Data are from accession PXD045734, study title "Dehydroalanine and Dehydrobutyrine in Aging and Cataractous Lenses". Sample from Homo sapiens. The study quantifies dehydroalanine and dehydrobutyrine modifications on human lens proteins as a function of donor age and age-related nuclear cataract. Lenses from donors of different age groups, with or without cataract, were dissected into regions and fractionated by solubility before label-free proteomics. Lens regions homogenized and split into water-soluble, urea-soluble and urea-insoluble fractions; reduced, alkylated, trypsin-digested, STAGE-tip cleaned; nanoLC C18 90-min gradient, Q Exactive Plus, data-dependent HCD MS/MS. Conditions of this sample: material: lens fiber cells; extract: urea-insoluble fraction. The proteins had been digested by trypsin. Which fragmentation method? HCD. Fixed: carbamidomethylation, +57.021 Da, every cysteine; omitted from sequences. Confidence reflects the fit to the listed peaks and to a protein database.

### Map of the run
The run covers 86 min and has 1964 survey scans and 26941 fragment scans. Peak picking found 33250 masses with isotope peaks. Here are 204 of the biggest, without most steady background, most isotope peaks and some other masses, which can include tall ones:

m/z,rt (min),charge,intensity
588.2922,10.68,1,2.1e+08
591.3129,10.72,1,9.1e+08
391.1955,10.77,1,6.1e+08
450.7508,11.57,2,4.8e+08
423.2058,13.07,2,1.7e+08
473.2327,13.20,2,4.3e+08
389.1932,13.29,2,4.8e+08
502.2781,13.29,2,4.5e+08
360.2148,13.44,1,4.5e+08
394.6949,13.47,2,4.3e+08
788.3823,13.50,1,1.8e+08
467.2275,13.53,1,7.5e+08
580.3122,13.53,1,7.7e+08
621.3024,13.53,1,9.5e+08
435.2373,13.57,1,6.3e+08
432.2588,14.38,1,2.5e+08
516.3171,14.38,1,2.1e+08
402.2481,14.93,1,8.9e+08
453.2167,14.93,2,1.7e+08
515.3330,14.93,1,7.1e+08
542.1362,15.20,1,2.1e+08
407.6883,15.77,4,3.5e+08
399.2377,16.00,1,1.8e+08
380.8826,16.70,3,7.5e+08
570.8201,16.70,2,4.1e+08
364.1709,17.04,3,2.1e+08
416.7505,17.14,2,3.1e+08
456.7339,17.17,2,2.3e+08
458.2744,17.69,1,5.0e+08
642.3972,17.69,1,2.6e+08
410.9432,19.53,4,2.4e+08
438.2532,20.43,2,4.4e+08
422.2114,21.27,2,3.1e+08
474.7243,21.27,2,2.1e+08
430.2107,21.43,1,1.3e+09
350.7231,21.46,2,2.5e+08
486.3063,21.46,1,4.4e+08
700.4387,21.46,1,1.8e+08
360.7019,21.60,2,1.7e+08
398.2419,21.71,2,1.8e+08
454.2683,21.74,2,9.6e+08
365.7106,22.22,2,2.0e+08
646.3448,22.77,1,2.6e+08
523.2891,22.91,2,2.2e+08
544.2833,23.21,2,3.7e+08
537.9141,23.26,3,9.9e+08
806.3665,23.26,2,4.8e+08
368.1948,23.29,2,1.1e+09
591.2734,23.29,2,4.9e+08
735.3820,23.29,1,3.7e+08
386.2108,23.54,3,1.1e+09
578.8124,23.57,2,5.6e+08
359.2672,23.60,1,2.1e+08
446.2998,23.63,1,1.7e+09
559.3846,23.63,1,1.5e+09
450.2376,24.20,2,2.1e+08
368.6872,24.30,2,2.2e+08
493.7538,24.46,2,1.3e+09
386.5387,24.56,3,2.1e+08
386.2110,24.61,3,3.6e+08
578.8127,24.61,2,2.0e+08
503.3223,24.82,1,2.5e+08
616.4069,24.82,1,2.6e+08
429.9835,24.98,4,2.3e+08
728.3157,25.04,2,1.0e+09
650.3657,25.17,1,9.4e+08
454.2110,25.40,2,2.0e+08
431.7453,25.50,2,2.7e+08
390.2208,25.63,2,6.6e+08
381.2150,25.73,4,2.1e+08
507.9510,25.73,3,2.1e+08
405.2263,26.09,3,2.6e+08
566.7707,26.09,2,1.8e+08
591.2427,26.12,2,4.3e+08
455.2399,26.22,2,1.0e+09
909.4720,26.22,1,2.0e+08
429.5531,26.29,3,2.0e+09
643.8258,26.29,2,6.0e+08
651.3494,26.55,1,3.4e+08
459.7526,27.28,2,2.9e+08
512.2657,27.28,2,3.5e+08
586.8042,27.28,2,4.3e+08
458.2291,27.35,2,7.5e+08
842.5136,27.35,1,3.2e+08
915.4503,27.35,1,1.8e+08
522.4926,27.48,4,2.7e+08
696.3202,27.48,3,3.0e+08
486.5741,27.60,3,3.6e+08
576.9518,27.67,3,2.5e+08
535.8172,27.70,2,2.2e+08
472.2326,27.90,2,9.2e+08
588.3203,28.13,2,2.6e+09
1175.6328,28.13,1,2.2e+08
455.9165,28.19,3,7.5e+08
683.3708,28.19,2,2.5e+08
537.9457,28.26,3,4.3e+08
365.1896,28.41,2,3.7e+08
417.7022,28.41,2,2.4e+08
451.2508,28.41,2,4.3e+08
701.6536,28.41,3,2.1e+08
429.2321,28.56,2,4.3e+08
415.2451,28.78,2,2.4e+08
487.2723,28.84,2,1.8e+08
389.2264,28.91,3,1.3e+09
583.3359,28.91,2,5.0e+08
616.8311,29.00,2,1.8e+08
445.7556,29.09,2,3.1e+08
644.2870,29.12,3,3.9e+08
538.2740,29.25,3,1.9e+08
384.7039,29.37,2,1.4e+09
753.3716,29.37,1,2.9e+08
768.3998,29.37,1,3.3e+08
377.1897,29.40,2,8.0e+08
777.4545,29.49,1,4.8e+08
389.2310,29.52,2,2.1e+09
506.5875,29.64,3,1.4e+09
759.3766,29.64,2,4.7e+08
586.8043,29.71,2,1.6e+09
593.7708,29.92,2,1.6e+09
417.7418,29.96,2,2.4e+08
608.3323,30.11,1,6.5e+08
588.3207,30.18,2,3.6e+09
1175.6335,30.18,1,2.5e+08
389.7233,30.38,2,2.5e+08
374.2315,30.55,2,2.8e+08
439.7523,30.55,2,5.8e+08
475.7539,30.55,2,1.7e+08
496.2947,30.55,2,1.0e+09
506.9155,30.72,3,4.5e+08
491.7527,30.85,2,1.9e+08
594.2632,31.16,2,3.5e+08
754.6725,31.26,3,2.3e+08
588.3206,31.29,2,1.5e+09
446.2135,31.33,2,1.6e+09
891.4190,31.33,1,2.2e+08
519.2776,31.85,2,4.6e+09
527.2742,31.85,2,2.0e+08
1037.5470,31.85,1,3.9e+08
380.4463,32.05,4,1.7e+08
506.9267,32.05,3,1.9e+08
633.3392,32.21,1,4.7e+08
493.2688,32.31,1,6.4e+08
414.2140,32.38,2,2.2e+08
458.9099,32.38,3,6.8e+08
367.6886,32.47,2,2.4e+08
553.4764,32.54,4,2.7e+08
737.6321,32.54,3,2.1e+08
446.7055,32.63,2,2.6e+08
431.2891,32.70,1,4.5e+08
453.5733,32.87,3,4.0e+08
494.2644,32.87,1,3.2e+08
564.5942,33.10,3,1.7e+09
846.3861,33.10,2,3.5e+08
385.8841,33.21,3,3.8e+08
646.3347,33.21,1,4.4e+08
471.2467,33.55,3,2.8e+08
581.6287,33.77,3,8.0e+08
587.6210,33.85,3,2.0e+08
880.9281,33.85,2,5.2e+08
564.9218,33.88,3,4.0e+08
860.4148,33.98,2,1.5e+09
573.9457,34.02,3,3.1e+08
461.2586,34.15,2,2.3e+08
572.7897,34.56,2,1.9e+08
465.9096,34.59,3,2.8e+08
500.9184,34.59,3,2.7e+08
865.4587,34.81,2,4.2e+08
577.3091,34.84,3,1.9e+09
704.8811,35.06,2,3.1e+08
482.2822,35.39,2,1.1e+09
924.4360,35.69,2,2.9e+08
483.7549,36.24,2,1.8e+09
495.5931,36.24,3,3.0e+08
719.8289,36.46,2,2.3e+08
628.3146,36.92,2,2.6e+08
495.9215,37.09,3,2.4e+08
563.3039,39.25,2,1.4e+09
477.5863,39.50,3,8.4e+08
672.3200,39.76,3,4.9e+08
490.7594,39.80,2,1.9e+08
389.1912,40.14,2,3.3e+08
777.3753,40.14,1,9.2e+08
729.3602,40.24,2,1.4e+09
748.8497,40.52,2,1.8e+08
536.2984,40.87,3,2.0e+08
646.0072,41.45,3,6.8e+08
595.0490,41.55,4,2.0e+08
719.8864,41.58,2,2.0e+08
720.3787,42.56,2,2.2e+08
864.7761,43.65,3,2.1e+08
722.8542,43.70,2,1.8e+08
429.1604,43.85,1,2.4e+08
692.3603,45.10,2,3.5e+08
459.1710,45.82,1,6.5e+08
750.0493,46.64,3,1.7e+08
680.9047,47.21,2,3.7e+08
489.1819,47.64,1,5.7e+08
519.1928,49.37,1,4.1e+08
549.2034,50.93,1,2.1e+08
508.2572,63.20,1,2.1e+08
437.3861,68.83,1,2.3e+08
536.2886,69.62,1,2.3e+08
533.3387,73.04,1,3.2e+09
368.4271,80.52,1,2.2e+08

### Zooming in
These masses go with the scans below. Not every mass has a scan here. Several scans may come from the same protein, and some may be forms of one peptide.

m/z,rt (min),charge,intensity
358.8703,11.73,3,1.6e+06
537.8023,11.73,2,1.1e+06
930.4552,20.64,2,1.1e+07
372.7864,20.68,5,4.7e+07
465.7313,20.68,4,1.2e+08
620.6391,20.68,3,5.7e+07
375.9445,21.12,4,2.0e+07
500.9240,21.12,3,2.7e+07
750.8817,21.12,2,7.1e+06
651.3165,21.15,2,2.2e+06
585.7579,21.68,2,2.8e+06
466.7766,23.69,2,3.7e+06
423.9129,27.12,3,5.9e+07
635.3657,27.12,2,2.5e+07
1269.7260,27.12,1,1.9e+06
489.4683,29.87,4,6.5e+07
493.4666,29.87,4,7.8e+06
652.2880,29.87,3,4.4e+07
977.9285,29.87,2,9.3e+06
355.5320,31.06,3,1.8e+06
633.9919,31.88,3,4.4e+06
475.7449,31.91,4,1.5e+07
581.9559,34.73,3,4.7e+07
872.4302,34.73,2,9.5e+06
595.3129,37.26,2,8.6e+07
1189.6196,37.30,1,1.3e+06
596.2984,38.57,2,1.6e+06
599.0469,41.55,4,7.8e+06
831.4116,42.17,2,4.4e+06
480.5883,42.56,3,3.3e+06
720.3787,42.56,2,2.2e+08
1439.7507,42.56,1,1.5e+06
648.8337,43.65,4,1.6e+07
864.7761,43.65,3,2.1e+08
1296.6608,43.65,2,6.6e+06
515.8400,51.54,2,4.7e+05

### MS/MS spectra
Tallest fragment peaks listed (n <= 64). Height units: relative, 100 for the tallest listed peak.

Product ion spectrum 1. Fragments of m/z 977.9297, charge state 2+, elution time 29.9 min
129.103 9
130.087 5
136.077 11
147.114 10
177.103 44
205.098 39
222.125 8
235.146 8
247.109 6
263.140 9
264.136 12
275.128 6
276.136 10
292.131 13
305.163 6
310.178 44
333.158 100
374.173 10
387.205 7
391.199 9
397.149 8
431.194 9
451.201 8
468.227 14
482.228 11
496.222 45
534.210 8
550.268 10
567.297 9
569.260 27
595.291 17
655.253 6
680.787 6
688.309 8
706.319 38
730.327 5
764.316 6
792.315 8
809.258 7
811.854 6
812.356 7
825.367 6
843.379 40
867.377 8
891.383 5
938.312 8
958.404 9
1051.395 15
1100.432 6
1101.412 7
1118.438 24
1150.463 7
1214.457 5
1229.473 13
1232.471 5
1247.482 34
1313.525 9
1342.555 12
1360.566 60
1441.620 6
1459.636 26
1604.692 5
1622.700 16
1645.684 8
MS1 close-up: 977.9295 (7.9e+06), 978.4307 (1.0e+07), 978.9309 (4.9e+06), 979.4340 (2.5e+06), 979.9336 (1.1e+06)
Leading candidate: GFQYVLECDHHSGDYK, probability 0.99
From: Beta-crystallin A4 (CRYBA4, P53673)
What each peak is: y1 147.114, y2 310.178, y4 482.228, y5 569.260, y6 706.319, y7 843.379, y8 958.404, y9 1118.438, y10 1247.482, y11 1360.566, y11^2 680.787, y12 1459.636, y12^2 730.327, y13 1622.700, y13^2 811.854, b2 205.098, b3 333.158, b4 496.222, b5 595.291, b14 1645.684, y1-18 129.103, y1-17 130.087, y6-18 688.309, y7-18 825.367, y9-18 1100.432, y9-17 1101.412, y10-18 1229.473, y11-18 1342.555, y12-18 1441.620, y13-18 1604.692, y14-17^2 867.377, a2 177.103, a3 305.163, a4 468.227, a5 567.297, YV-28 internal 235.146, YV internal 263.140, QY-28 internal 264.136, HH internal 275.128, FQ internal 276.136, QY internal 292.131, QYV internal 391.199, HSGD internal 397.149, immonium Y 136.077, y13^2 13C 812.356

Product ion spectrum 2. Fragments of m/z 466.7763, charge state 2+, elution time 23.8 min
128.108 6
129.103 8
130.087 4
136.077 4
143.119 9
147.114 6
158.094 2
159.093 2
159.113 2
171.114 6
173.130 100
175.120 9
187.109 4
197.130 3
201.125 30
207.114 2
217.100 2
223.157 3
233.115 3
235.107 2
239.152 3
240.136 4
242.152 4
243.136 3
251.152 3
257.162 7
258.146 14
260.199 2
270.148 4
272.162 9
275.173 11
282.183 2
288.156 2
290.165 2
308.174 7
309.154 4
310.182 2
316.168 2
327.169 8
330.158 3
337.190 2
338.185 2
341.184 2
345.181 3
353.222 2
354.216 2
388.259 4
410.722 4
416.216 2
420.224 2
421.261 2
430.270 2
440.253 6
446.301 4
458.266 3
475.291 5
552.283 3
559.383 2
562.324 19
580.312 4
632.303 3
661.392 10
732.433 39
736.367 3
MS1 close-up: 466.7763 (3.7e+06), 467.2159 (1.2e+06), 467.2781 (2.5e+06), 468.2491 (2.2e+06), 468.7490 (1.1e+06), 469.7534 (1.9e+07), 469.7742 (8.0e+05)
Leading candidate: SIAVSSIQK, probability 0.99
From: Gap junction alpha-8 protein (GJA8, P48165)
What each peak is: y1 147.114, y2 275.173, y3 388.259, y4 475.291, y5 562.324, y6 661.392, y7 732.433, b2 201.125, b3 272.162, b5 458.266, y1-18 129.103, y1-17 130.087, y2-18 257.162, y2-17 258.146, b4-18 353.222, b5-18 440.253, a2 173.130, a5 430.270, AV-28 internal 143.119, VS-28 internal 159.113, AV internal 171.114, VS internal 187.109, IQ internal 242.152, SSI-18 internal 270.148, SSI internal 288.156, AVSS internal 345.181, SSIQ internal 416.216

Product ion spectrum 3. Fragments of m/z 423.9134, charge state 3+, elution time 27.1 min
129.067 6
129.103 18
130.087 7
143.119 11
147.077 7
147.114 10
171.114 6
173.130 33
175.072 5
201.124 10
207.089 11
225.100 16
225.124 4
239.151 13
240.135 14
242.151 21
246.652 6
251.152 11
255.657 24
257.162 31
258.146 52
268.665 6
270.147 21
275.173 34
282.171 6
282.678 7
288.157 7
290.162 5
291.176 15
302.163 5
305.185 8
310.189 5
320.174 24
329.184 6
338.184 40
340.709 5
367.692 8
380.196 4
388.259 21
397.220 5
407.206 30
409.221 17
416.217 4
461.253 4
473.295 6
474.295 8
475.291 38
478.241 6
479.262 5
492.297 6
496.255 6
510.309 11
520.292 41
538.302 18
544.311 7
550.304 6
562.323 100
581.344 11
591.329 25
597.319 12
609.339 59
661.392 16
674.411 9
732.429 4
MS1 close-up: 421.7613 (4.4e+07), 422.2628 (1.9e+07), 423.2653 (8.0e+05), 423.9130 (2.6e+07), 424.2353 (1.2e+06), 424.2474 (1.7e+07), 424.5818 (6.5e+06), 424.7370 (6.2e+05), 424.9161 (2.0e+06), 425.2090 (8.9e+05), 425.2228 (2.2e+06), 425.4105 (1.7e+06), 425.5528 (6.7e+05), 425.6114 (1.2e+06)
Against scan 2, the neutral mass is about 337.18 Da heavier. Recurring here: that scan's b2, y1, y2, y3, y4, y5, y6 and y7. Shifted by that mass: scan 2's b3 to 609.339 (b6 here).
Leading candidate: SLHSIAVSSIQK, probability 0.99
From: Gap junction alpha-8 protein (GJA8, P48165)
What each peak is: y1 147.114, y2 275.173, y3 388.259, y4 475.291, y5 562.323, y6 661.392, y7 732.429, b2 201.124, b3 338.184, b5 538.302, b6 609.339, y1-18 129.103, y1-17 130.087, y2-18 257.162, y2-17 258.146, y5-18 544.311, b3-18 320.174, b4-18 407.206, b5-18 520.292, b6-18 591.329, a2 173.130, a3 310.189, a5 510.309, a6 581.344, AV-28 internal 143.119, SS-28 internal 147.077, AV internal 171.114, SS internal 175.072, HS-18 internal 207.089, HS internal 225.100, IQ internal 242.151, LH internal 251.152, SSI-18 internal 270.147, SSI internal 288.157, SIQ internal 329.184, HSIA internal 409.221, SSIQ internal 416.217

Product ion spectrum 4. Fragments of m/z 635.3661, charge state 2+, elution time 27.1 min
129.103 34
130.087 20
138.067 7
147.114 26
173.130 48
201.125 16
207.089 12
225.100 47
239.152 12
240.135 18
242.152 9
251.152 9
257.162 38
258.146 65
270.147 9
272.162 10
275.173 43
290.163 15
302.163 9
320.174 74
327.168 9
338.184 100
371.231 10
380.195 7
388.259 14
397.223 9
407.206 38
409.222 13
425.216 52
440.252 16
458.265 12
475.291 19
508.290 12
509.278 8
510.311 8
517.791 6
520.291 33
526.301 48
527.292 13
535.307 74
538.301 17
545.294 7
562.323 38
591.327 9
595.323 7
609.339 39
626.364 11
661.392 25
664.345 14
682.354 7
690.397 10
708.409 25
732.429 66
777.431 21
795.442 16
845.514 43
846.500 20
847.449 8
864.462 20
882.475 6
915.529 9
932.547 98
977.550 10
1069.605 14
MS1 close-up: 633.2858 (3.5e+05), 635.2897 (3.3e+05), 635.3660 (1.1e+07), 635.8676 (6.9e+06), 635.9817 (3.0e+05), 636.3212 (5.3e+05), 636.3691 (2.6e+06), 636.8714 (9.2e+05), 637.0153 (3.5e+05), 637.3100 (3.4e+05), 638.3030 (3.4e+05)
The same neutral mass as scan 3, in a different charge state and at about the same time. The peaks in common include scan 3's b6, y1, y2, y3, y4, y5, y6 and y7.
Leading candidate: SLHSIAVSSIQK, probability 0.99
From: Gap junction alpha-8 protein (GJA8, P48165)
What each peak is: y1 147.114, y2 275.173, y3 388.259, y4 475.291, y5 562.323, y6 661.392, y7 732.429, y8 845.514, y9 932.547, y10 1069.605, y10^2 535.307, b2 201.125, b3 338.184, b4 425.216, b5 538.301, b6 609.339, b7 708.409, b8 795.442, b9 882.475, y1-18 129.103, y1-17 130.087, y2-18 257.162, y2-17 258.146, y3-17 371.231, y4-17 458.265, y5-17 545.294, y10-18^2 526.301, b3-18 320.174, b4-18 407.206, b5-18 520.291, b6-18 591.327, b7-18 690.397, b8-18 777.431, b9-18 864.462, b10-18 977.550, a2 173.130, a4 397.223, p-18^2 626.364, HS-18 internal 207.089, HS internal 225.100, IQ internal 242.152, LH internal 251.152, SIA internal 272.162, HSIA internal 409.222

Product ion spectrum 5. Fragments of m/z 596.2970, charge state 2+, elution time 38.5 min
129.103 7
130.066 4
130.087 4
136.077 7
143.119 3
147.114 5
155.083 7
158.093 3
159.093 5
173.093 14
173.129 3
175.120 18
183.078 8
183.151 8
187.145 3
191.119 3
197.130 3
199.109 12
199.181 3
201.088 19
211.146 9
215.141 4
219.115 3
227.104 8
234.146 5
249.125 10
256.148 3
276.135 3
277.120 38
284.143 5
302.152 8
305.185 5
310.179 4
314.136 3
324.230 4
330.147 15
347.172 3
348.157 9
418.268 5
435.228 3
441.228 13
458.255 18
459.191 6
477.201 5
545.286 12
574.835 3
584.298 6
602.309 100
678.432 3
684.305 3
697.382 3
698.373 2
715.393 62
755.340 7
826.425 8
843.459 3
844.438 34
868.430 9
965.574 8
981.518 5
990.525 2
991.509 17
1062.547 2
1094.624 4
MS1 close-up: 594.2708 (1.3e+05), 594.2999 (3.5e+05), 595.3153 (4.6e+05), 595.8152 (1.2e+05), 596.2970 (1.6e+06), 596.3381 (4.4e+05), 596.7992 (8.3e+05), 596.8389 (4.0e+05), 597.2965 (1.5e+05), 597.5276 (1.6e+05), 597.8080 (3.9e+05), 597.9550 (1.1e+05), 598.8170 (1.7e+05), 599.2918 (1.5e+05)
Leading candidate: Q[Deamidated]AFQ[Deamidated]IGSPWR, probability 0.99
From: Aldehyde dehydrogenase 1A1 (ALDH1A1, P00352)
What each peak is: y1 175.120, y3 458.255, y4 545.286, y5 602.309, y6 715.393, y7 844.438, y8 991.509, y9 1062.547, b2 201.088, b3 348.157, b4 477.201, y1-17 158.093, y3-17 441.228, y5-18 584.298, y6-18 697.382, y6-17 698.373, y7-18 826.425, b2-18 183.078, b3-18 330.147, b4-18 459.191, a2 173.093, AF-28 internal 191.119, AF internal 219.115, FQ[Deamidated]-28 internal 249.125, PW-28 internal 256.148, FQ[Deamidated] internal 277.120, PW internal 284.143, immonium W 159.093

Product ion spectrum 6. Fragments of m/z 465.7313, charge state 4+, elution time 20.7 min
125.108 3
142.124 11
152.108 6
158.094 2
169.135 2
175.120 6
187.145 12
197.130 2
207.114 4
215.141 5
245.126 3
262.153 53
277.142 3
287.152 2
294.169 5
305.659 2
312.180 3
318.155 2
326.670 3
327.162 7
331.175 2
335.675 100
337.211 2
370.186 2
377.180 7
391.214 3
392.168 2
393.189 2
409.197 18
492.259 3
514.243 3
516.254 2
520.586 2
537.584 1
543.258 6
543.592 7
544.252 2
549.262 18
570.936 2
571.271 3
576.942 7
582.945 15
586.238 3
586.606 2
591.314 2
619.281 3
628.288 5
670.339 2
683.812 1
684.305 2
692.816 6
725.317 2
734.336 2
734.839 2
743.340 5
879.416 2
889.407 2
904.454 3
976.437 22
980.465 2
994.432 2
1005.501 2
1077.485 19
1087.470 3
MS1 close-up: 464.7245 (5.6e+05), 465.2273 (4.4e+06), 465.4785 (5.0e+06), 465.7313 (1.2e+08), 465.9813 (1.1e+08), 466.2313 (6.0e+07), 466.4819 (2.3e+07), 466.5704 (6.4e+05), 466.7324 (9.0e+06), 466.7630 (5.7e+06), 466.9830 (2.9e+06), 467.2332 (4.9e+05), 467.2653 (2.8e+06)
Leading candidate: LTSFRPAACAN[Deamidated]HRDSR, probability 0.99
From: Beta-crystallin A4 (CRYBA4, P53673)
What each peak is: y1 175.120, y2 262.153, y3 377.180, y5 670.339, y5^2 335.675, y6^2 393.189, y9 1087.470, y11^2 628.288, y14^3 549.262, y15^3 582.945, b2 215.141, y1-17 158.094, y2-17 245.126, y4-17 516.254, y5-18^2 326.670, y5-17^2 327.162, y11-18^2 619.281, b2-18 197.130, b5-18^2 294.169, a2 187.145, SFR internal 391.214, N[Deamidated]HR internal 409.197, TSFR internal 492.259

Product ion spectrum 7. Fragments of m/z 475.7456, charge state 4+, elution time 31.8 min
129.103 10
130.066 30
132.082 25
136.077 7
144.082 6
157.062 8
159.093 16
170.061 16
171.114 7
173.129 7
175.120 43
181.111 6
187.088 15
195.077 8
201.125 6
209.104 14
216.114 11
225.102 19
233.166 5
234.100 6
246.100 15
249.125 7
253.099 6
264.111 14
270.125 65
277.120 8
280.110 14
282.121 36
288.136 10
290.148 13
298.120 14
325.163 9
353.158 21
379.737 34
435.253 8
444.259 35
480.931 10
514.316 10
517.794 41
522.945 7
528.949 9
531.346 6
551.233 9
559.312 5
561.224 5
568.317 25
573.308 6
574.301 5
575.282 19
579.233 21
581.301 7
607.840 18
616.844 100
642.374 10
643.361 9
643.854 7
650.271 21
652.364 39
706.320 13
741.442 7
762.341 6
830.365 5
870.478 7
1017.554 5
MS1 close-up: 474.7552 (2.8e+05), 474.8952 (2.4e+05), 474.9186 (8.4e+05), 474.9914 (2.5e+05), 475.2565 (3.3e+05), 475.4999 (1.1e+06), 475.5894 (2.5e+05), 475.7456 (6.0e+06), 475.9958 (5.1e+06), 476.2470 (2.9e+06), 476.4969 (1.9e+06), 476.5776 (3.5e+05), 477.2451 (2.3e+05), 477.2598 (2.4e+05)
Leading candidate: EWGSHAPTFQ[Deamidated]VQSIRR, probability 0.95
From: Beta-crystallin A4 (CRYBA4, P53673)
What each peak is: y1 175.120, y6^2 379.737, y7^2 444.259, y8^2 517.794, y9^2 568.317, y10^2 616.844, y11^2 652.364, y12^3 480.931, y14^3 528.949, y4-17 514.316, y5-17 642.374, y6-17 741.442, y7-17 870.478, y7-18^2 435.253, y8-17 1017.554, y9-18^2 559.312, y10-18^2 607.840, y11-18^2 643.361, y11-17^2 643.854, b2-18 298.120, b5-18 579.233, b6-18 650.271, a2 288.136, SI-28 internal 173.129, HA-28 internal 181.111, SI internal 201.125, HA internal 209.104, TF internal 249.125, GSH-18 internal 264.111, FQ[Deamidated] internal 277.120, GSH internal 282.121, GSHA internal 353.158, immonium W 159.093

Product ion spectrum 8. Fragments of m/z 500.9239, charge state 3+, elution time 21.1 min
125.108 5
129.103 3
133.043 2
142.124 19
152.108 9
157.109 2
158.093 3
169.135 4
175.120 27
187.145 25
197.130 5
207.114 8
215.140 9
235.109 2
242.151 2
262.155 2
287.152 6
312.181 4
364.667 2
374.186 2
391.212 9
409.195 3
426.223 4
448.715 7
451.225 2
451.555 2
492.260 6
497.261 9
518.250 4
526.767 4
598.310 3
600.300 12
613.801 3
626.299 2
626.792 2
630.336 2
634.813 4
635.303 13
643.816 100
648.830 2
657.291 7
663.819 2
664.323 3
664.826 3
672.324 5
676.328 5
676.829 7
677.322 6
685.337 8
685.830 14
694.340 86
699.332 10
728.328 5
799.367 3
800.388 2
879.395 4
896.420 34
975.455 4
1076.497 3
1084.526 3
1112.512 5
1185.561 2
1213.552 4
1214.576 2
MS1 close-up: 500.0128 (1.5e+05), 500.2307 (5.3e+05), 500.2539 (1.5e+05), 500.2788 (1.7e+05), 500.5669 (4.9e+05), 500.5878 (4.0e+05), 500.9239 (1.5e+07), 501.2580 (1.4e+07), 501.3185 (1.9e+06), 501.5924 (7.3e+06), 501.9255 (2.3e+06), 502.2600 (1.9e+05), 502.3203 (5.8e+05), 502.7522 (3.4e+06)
Relative to scan 6, the neutral mass is about 359.15 Da lighter. Shared peaks include that scan's b2 and y1. Moved by the same mass, divided by the ion's charge: scan 6's y9 to 728.328 (y6 here), y11^2 to 448.715 (y8^2 here).
Leading candidate: LTSFRPAACANHR, probability 0.99
From: Beta-crystallin A4 (CRYBA4, P53673)
What each peak is: y1 175.120, y2 312.181, y3 426.223, y4 497.261, y5 657.291, y6 728.328, y6^2 364.667, y7 799.367, y8 896.420, y8^2 448.715, y9^2 526.767, y10^2 600.300, y11^2 643.816, y12^2 694.340, b2 215.140, b12^2 663.819, y1-18 157.109, y1-17 158.093, y3-17 409.195, y8-17 879.395, y9-17^2 518.250, y11-18^2 634.813, y11-17^2 635.303, y12-18^2 685.337, y12-17^2 685.830, b2-18 197.130, a2 187.145, SF-28 internal 207.114, SF internal 235.109, SFR internal 391.212, TSFR internal 492.260, immonium C(cam) 133.043, b12^2 13C 664.323, b12^2 13C2 664.826

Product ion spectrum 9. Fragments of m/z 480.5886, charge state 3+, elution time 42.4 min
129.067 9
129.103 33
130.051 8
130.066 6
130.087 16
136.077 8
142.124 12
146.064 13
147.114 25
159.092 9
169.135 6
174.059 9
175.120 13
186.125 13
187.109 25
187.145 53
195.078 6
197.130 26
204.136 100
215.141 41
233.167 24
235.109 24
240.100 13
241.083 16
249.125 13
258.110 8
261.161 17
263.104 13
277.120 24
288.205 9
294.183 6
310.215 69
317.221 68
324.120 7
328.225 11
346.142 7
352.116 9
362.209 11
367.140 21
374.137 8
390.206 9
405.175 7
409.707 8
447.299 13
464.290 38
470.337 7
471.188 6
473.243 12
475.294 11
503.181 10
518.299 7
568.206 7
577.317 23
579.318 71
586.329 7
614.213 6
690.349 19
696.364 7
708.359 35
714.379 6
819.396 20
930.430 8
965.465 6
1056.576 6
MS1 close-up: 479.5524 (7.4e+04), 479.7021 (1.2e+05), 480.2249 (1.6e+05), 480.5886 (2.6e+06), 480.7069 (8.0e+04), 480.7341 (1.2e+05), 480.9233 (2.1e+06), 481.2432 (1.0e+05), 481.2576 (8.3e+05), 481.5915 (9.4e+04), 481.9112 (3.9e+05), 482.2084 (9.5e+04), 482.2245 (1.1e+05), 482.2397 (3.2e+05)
Leading candidate: LTIFEQEN[Deamidated]FLGK, probability 0.99
From: Beta-crystallin A4 (CRYBA4, P53673)
What each peak is: y1 147.114, y2 204.136, y3 317.221, y4 464.290, y5 579.318, y6 708.359, y8 965.465, b2 215.141, b3 328.225, b4 475.294, y1-18 129.103, y1-17 130.087, y2-18 186.125, y2-17 187.109, y6-18 690.349, y7-17 819.396, y7-18^2 409.707, b2-18 197.130, b3-18 310.215, b5-18 586.329, a2 187.145, a4 447.299, IF-28 internal 233.167, N[Deamidated]F-28 internal 235.109, EQ-18 internal 240.100, FE-28 internal 249.125, EQ internal 258.110, IF internal 261.161, N[Deamidated]F internal 263.104, FE internal 277.120, TIF internal 362.209, IFE internal 390.206

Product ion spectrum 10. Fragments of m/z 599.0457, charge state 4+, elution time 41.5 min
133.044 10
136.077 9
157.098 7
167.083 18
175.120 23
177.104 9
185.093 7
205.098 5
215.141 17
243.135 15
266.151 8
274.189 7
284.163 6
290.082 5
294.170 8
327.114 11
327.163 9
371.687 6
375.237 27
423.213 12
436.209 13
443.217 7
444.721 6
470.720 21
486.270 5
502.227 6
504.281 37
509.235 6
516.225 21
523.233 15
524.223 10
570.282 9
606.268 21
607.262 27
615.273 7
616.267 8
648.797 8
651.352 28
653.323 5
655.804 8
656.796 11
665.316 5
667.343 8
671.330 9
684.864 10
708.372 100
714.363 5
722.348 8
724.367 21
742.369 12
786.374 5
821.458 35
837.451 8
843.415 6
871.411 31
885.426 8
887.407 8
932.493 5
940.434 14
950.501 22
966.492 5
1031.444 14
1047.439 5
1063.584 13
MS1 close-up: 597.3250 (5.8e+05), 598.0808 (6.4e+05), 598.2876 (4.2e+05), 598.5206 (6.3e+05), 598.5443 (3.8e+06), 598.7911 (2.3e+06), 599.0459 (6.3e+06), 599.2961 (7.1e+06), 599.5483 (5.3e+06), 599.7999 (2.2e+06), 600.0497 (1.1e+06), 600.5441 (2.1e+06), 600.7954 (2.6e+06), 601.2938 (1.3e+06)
Leading candidate: RHEFTAECP[Oxidation]SVLELGFETVR, probability 0.75
From: Beta-crystallin A4 (CRYBA4, P53673), if the peptide is right
What each peak is: y1 175.120, y2 274.189, y3 375.237, y4 504.281, y5 651.352, y6 708.372, y7 821.458, y8 950.501, y9 1063.584, b2 294.170, b3 423.213, b4 570.282, b5 671.330, b6 742.369, b6^2 371.687, b7 871.411, b7^2 436.209, b8 1031.444, b8^2 516.225, b10^2 616.267, b12^2 722.348, b14^2 843.415, y4-18 486.270, y8-18 932.493, b5-18 653.323, b5-18^2 327.163, b10-18^2 607.262, b11-18^2 656.796, GF-28 internal 177.104, GF internal 205.098, LE-28 internal 215.141, LE internal 243.135, EC internal 290.082, immonium C(cam) 133.044

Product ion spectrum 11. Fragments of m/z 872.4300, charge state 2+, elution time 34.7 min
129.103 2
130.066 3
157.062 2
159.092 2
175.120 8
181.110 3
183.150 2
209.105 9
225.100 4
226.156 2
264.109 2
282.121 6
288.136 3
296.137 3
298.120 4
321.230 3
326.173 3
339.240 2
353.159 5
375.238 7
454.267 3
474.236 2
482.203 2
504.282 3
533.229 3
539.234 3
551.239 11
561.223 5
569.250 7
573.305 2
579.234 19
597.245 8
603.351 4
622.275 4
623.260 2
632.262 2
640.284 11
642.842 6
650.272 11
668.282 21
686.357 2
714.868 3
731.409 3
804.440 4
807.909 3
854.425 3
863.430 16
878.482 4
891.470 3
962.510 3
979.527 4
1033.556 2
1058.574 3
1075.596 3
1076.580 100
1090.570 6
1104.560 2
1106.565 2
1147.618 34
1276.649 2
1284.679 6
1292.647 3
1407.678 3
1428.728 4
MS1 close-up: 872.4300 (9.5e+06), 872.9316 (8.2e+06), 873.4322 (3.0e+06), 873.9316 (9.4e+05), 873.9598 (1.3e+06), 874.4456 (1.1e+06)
Leading candidate: EWGSHAPTFQVQ[Deamidated]SIR, probability 0.99
From: Beta-crystallin A4 (CRYBA4, P53673)
What each peak is: y1 175.120, y3 375.238, y4 504.282, y5 603.351, y6 731.409, y7 878.482, y8 979.527, y9 1076.580, y10 1147.618, y11 1284.679, y11^2 642.842, y12^2 686.357, y13 1428.728, y13^2 714.868, y14^2 807.909, b5 597.245, b6 668.282, y9-18 1058.574, b2-18 298.120, b5-18 579.234, b6-18 650.272, a2 288.136, a5 569.250, a6 640.284, p-18^2 863.430, HA-28 internal 181.110, HA internal 209.105, SH internal 225.100, GSH-18 internal 264.109, GSH internal 282.121, SHA internal 296.137, GSHA internal 353.159, PTFQ internal 474.236, PTFQV internal 573.305, immonium W 159.092

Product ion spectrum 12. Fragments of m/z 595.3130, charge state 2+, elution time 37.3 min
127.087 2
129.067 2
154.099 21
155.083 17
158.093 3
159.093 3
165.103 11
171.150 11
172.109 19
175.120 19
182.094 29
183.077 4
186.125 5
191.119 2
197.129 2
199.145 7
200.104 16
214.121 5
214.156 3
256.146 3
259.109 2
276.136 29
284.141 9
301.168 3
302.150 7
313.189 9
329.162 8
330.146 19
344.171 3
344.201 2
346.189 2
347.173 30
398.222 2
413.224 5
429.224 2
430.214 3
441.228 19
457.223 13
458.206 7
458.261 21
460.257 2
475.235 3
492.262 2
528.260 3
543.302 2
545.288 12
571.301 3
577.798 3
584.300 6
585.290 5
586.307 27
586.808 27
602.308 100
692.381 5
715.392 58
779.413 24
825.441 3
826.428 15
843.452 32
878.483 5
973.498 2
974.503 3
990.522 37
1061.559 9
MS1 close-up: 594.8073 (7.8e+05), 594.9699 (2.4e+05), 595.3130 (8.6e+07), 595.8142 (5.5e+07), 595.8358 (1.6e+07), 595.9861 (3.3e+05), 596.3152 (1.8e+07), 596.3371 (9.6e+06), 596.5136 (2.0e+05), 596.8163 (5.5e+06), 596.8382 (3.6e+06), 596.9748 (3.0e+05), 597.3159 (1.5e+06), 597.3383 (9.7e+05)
Relative to scan 5, this peptide measures about 1.97 Da lighter. Recurring here: that scan's y1, y4, y5 and y6. Shifted by that mass: that scan's b4 to 475.235.
Leading candidate: QAFQIGSPWR, probability 0.99
From: Aldehyde dehydrogenase 1A1 (ALDH1A1, P00352)
What each peak is: y1 175.120, y4 545.288, y5 602.308, y6 715.392, y7 843.452, y8 990.522, y9 1061.559, b2 200.104, b3 347.173, b4 475.235, y1-17 158.093, y2-17 344.171, y3-17 441.228, y4-17 528.260, y5-18 584.300, y7-18 825.441, y7-17 826.428, y7-18^2 413.224, y8-17 973.498, b2-18 182.094, b2-17 183.077, b3-18 329.162, b3-17 330.146, b4-18 457.223, b4-17 458.206, a2 172.109, p-18^2 586.307, PW-28 internal 256.146, FQ internal 276.136, PW internal 284.141, AFQI internal 460.257, immonium W 159.093, p-18^2 13C 586.808
Likely also present: VVNVSSIMSVR, charge 2, m/z 595.84; its peaks: b2 199.145, b3 313.189, y4 492.262, y6 692.381, y7 779.413, y8 878.483

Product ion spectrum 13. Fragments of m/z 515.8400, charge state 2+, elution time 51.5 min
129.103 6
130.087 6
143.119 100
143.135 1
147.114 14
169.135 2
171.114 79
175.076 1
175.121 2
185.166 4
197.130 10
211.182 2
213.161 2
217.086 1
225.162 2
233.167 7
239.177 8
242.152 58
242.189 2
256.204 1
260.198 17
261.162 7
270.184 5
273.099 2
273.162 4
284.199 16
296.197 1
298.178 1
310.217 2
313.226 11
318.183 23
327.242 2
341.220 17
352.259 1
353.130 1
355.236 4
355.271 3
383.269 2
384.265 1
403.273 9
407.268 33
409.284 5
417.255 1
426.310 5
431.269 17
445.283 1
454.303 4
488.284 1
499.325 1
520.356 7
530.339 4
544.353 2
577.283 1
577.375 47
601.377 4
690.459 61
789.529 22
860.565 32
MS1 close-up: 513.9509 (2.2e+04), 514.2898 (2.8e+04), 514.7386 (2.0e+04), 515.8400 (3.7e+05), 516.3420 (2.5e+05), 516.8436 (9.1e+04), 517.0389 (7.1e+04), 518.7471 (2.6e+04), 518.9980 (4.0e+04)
Leading candidate: GLAVLGIFLK, probability 0.98
From: Carbonic anhydrase 2 (CA2, P00918) (or a close relative)
What each peak is: y1 147.114, y2 260.198, y3 407.268, y4 520.356, y5 577.375, y6 690.459, y7 789.529, y8 860.565, b2 171.114, b3 242.152, b4 341.220, b5 454.303, y1-18 129.103, y1-17 130.087, y2-18 242.189, a2 143.119, a4 313.226, a5 426.310, VL-28 internal 185.166, VL internal 213.161, IF-28 internal 233.167, IF internal 261.162, VLG internal 270.184, LAV internal 284.199, GIF internal 318.183, VLGI internal 383.269, LGIF internal 431.269

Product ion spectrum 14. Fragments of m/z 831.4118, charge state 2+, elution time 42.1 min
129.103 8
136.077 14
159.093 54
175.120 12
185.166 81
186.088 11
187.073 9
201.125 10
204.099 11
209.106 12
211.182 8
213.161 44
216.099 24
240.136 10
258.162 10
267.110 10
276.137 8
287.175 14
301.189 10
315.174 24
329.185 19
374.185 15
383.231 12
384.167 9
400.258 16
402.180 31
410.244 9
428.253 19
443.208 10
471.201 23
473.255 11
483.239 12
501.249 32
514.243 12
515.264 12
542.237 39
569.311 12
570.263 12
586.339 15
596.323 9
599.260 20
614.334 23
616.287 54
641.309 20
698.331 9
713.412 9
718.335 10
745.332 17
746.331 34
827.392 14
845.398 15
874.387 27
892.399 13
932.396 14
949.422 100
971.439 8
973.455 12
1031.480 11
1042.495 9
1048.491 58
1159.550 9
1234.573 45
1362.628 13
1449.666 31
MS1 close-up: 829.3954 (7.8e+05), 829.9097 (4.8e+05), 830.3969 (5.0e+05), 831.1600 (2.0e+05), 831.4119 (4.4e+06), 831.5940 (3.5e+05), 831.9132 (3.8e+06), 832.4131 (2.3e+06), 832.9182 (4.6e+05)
Leading candidate: VLSGAWVGFEHAGFQG, probability 0.99
From: Beta-crystallin A4 (CRYBA4, P53673)
What each peak is: y2 204.099, y6 616.287, y7 745.332, y8 892.399, y9 949.422, y10 1048.491, y11 1234.573, y13 1362.628, y14 1449.666, b2 213.161, b5 428.253, b6 614.334, y2-18 186.088, y2-17 187.073, y6-17 599.260, y8-18 874.387, y9-17 932.396, b5-18 410.244, b6-18 596.323, a2 185.166, a5 400.258, a6 586.339, LS internal 201.125, HA internal 209.106, SGA internal 216.099, EH internal 267.110, FQ internal 276.137, LSGA internal 329.185, SGAW internal 402.180, GFEH internal 471.201, immonium W 159.093

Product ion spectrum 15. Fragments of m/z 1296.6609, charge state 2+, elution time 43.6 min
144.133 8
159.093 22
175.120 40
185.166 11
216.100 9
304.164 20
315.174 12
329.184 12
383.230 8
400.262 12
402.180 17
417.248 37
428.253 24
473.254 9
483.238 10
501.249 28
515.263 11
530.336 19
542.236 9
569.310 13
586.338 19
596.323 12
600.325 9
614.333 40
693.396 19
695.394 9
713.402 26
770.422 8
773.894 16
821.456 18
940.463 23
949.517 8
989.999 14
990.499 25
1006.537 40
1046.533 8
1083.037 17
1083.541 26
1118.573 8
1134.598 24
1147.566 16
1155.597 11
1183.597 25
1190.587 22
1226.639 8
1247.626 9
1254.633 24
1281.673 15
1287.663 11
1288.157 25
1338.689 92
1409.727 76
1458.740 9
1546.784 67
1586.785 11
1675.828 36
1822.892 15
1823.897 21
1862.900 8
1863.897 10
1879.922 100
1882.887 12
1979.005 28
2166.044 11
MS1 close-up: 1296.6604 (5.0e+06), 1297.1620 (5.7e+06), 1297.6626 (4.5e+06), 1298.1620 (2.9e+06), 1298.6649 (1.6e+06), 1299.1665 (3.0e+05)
Compared with scan 14, the neutral mass is about 930.50 Da heavier. The peaks in common include scan 14's b5 and b6. Shifted by that mass: that scan's y2 to 1134.598 (y9 here), y6 to 1546.784 (y13 here), y7 to 1675.828 (y14 here), y8 to 1822.892 (y15 here), y9 to 1879.922 (y16 here).
Leading candidate: VLSGAWVGFEHAGFQGQQYILER, probability 0.99
From: Beta-crystallin A4 (CRYBA4, P53673)
What each peak is: y1 175.120, y2 304.164, y3 417.248, y4 530.336, y5 693.396, y6 821.456, y7 949.517, y8 1006.537, y9 1134.598, y10 1281.673, y11 1338.689, y12 1409.727, y13 1546.784, y13^2 773.894, y14 1675.828, y15 1822.892, y16 1879.922, y16^2 940.463, y17 1979.005, y17^2 989.999, y18^2 1083.037, y21^2 1190.587, b5 428.253, b6 614.333, b7 713.402, b8 770.422, b10 1046.533, b11 1183.597, b12 1254.633, b15 1586.785, y16-17 1862.900, b6-18 596.323, b7-18 695.394, b18-17 1882.887, a2 185.166, a6 586.338, a11 1155.597, a12 1226.639, p-18^2 1287.663, p-17^2 1288.157, SGA internal 216.100, LSGA internal 329.184, SGAW internal 402.180, immonium W 159.093, y17^2 13C 990.499, y18^2 13C 1083.541, y15 13C 1823.897, y16-17 13C 1863.897

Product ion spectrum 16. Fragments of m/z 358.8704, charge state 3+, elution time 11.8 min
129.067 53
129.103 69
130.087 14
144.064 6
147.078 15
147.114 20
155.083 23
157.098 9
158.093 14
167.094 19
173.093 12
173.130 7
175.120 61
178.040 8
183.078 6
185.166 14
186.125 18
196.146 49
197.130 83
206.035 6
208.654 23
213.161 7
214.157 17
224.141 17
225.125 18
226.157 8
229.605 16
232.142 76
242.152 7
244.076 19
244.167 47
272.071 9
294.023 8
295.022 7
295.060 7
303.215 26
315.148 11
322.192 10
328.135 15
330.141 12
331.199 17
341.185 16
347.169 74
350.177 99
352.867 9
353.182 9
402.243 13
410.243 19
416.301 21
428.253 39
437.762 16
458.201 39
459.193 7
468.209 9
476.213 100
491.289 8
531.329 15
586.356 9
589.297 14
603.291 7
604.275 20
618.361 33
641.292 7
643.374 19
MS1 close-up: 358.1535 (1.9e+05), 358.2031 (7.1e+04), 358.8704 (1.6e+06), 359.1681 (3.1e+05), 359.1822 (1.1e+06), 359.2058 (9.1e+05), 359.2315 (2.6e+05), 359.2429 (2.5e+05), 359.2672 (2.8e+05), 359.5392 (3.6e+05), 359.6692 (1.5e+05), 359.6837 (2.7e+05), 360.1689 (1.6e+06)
Leading candidate: EAAGKSN[Deamidated]LKR, probability 0.99
From: Aldehyde dehydrogenase 1A1 (ALDH1A1, P00352)
What each peak is: y1 175.120, y2 303.215, y3 416.301, y3^2 208.654, y4 531.329, y5 618.361, y7^2 402.243, y8^2 437.762, y1-17 158.093, b2-18 183.078, b7-18 641.292, a2 173.093, p-18^3 352.867

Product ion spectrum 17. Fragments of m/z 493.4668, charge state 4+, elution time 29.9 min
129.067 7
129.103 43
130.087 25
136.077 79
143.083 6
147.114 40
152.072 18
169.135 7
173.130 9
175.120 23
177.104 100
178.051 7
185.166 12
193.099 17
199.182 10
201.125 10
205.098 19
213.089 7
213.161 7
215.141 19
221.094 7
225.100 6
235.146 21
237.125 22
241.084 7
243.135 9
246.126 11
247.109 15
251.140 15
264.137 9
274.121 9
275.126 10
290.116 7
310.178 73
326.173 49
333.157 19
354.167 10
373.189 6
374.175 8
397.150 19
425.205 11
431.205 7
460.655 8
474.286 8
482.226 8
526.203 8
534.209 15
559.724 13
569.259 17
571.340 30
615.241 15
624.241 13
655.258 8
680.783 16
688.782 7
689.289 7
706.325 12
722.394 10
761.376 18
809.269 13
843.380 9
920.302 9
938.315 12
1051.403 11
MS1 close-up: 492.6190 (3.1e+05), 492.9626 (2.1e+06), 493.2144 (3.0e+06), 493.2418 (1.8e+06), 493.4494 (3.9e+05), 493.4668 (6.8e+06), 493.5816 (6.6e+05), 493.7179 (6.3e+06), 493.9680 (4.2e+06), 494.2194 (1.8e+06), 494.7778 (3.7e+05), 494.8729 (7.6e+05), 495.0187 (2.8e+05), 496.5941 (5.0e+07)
Leading candidate: unknown

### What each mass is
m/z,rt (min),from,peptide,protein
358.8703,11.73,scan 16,EAAGKSN[Deamidated]LKR,ALDH1A1
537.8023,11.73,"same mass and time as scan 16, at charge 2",EAAGKSN[Deamidated]LKR,ALDH1A1
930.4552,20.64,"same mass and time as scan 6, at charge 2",LTSFRPAACAN[Deamidated]HRDSR,CRYBA4
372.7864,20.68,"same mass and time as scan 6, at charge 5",LTSFRPAACAN[Deamidated]HRDSR,CRYBA4
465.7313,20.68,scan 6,LTSFRPAACAN[Deamidated]HRDSR,CRYBA4
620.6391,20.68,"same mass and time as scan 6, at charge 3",LTSFRPAACAN[Deamidated]HRDSR,CRYBA4
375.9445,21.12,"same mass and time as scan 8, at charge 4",LTSFRPAACANHR,CRYBA4
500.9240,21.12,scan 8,LTSFRPAACANHR,CRYBA4
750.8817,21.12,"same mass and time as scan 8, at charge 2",LTSFRPAACANHR,CRYBA4
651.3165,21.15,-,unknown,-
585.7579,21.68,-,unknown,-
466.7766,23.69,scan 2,SIAVSSIQK,GJA8
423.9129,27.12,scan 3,SLHSIAVSSIQK,GJA8
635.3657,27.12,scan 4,SLHSIAVSSIQK,GJA8
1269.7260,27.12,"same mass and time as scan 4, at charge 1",SLHSIAVSSIQK,GJA8
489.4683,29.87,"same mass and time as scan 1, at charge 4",GFQYVLECDHHSGDYK,CRYBA4
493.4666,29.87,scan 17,unknown,-
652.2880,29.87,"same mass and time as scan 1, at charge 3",GFQYVLECDHHSGDYK,CRYBA4
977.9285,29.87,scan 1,GFQYVLECDHHSGDYK,CRYBA4
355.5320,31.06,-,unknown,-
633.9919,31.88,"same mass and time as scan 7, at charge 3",EWGSHAPTFQ[Deamidated]VQSIRR,CRYBA4
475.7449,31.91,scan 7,EWGSHAPTFQ[Deamidated]VQSIRR,CRYBA4
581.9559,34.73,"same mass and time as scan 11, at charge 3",EWGSHAPTFQVQ[Deamidated]SIR,CRYBA4
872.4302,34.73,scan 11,EWGSHAPTFQVQ[Deamidated]SIR,CRYBA4
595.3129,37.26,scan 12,QAFQIGSPWR,ALDH1A1
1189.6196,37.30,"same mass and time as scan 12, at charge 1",QAFQIGSPWR,ALDH1A1
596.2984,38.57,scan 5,Q[Deamidated]AFQ[Deamidated]IGSPWR,ALDH1A1
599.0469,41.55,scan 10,RHEFTAECP[Oxidation]SVLELGFETVR (uncertain),"CRYBA4, if the peptide is right"
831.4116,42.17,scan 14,VLSGAWVGFEHAGFQG,CRYBA4
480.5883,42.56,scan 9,LTIFEQEN[Deamidated]FLGK,CRYBA4
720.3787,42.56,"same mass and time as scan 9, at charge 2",LTIFEQEN[Deamidated]FLGK,CRYBA4
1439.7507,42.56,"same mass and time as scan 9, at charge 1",LTIFEQEN[Deamidated]FLGK,CRYBA4
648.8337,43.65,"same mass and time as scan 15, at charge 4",VLSGAWVGFEHAGFQGQQYILER,CRYBA4
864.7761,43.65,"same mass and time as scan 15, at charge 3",VLSGAWVGFEHAGFQGQQYILER,CRYBA4
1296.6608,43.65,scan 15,VLSGAWVGFEHAGFQGQQYILER,CRYBA4
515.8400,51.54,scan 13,GLAVLGIFLK,CA2 (or a close relative)

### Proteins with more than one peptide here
- Scans 1, 6, 7, 8, 9, 11, 14 and 15: 8 peptides of Beta-crystallin A4 (CRYBA4, P53673). These scans cover residues 49-71, 91-118, 159-174 and 178-193 of its 196 residues. Scan 10 may belong here too.
- Scans 2, 3 and 4: 2 peptides of Gap junction alpha-8 protein (GJA8, P48165). These scans cover residues 251-262 of its 433 residues.
- Scans 5, 12 and 16: 2 peptides of Aldehyde dehydrogenase 1A1 (ALDH1A1, P00352). These scans cover residues 69-78 and 256-265 of its 501 residues.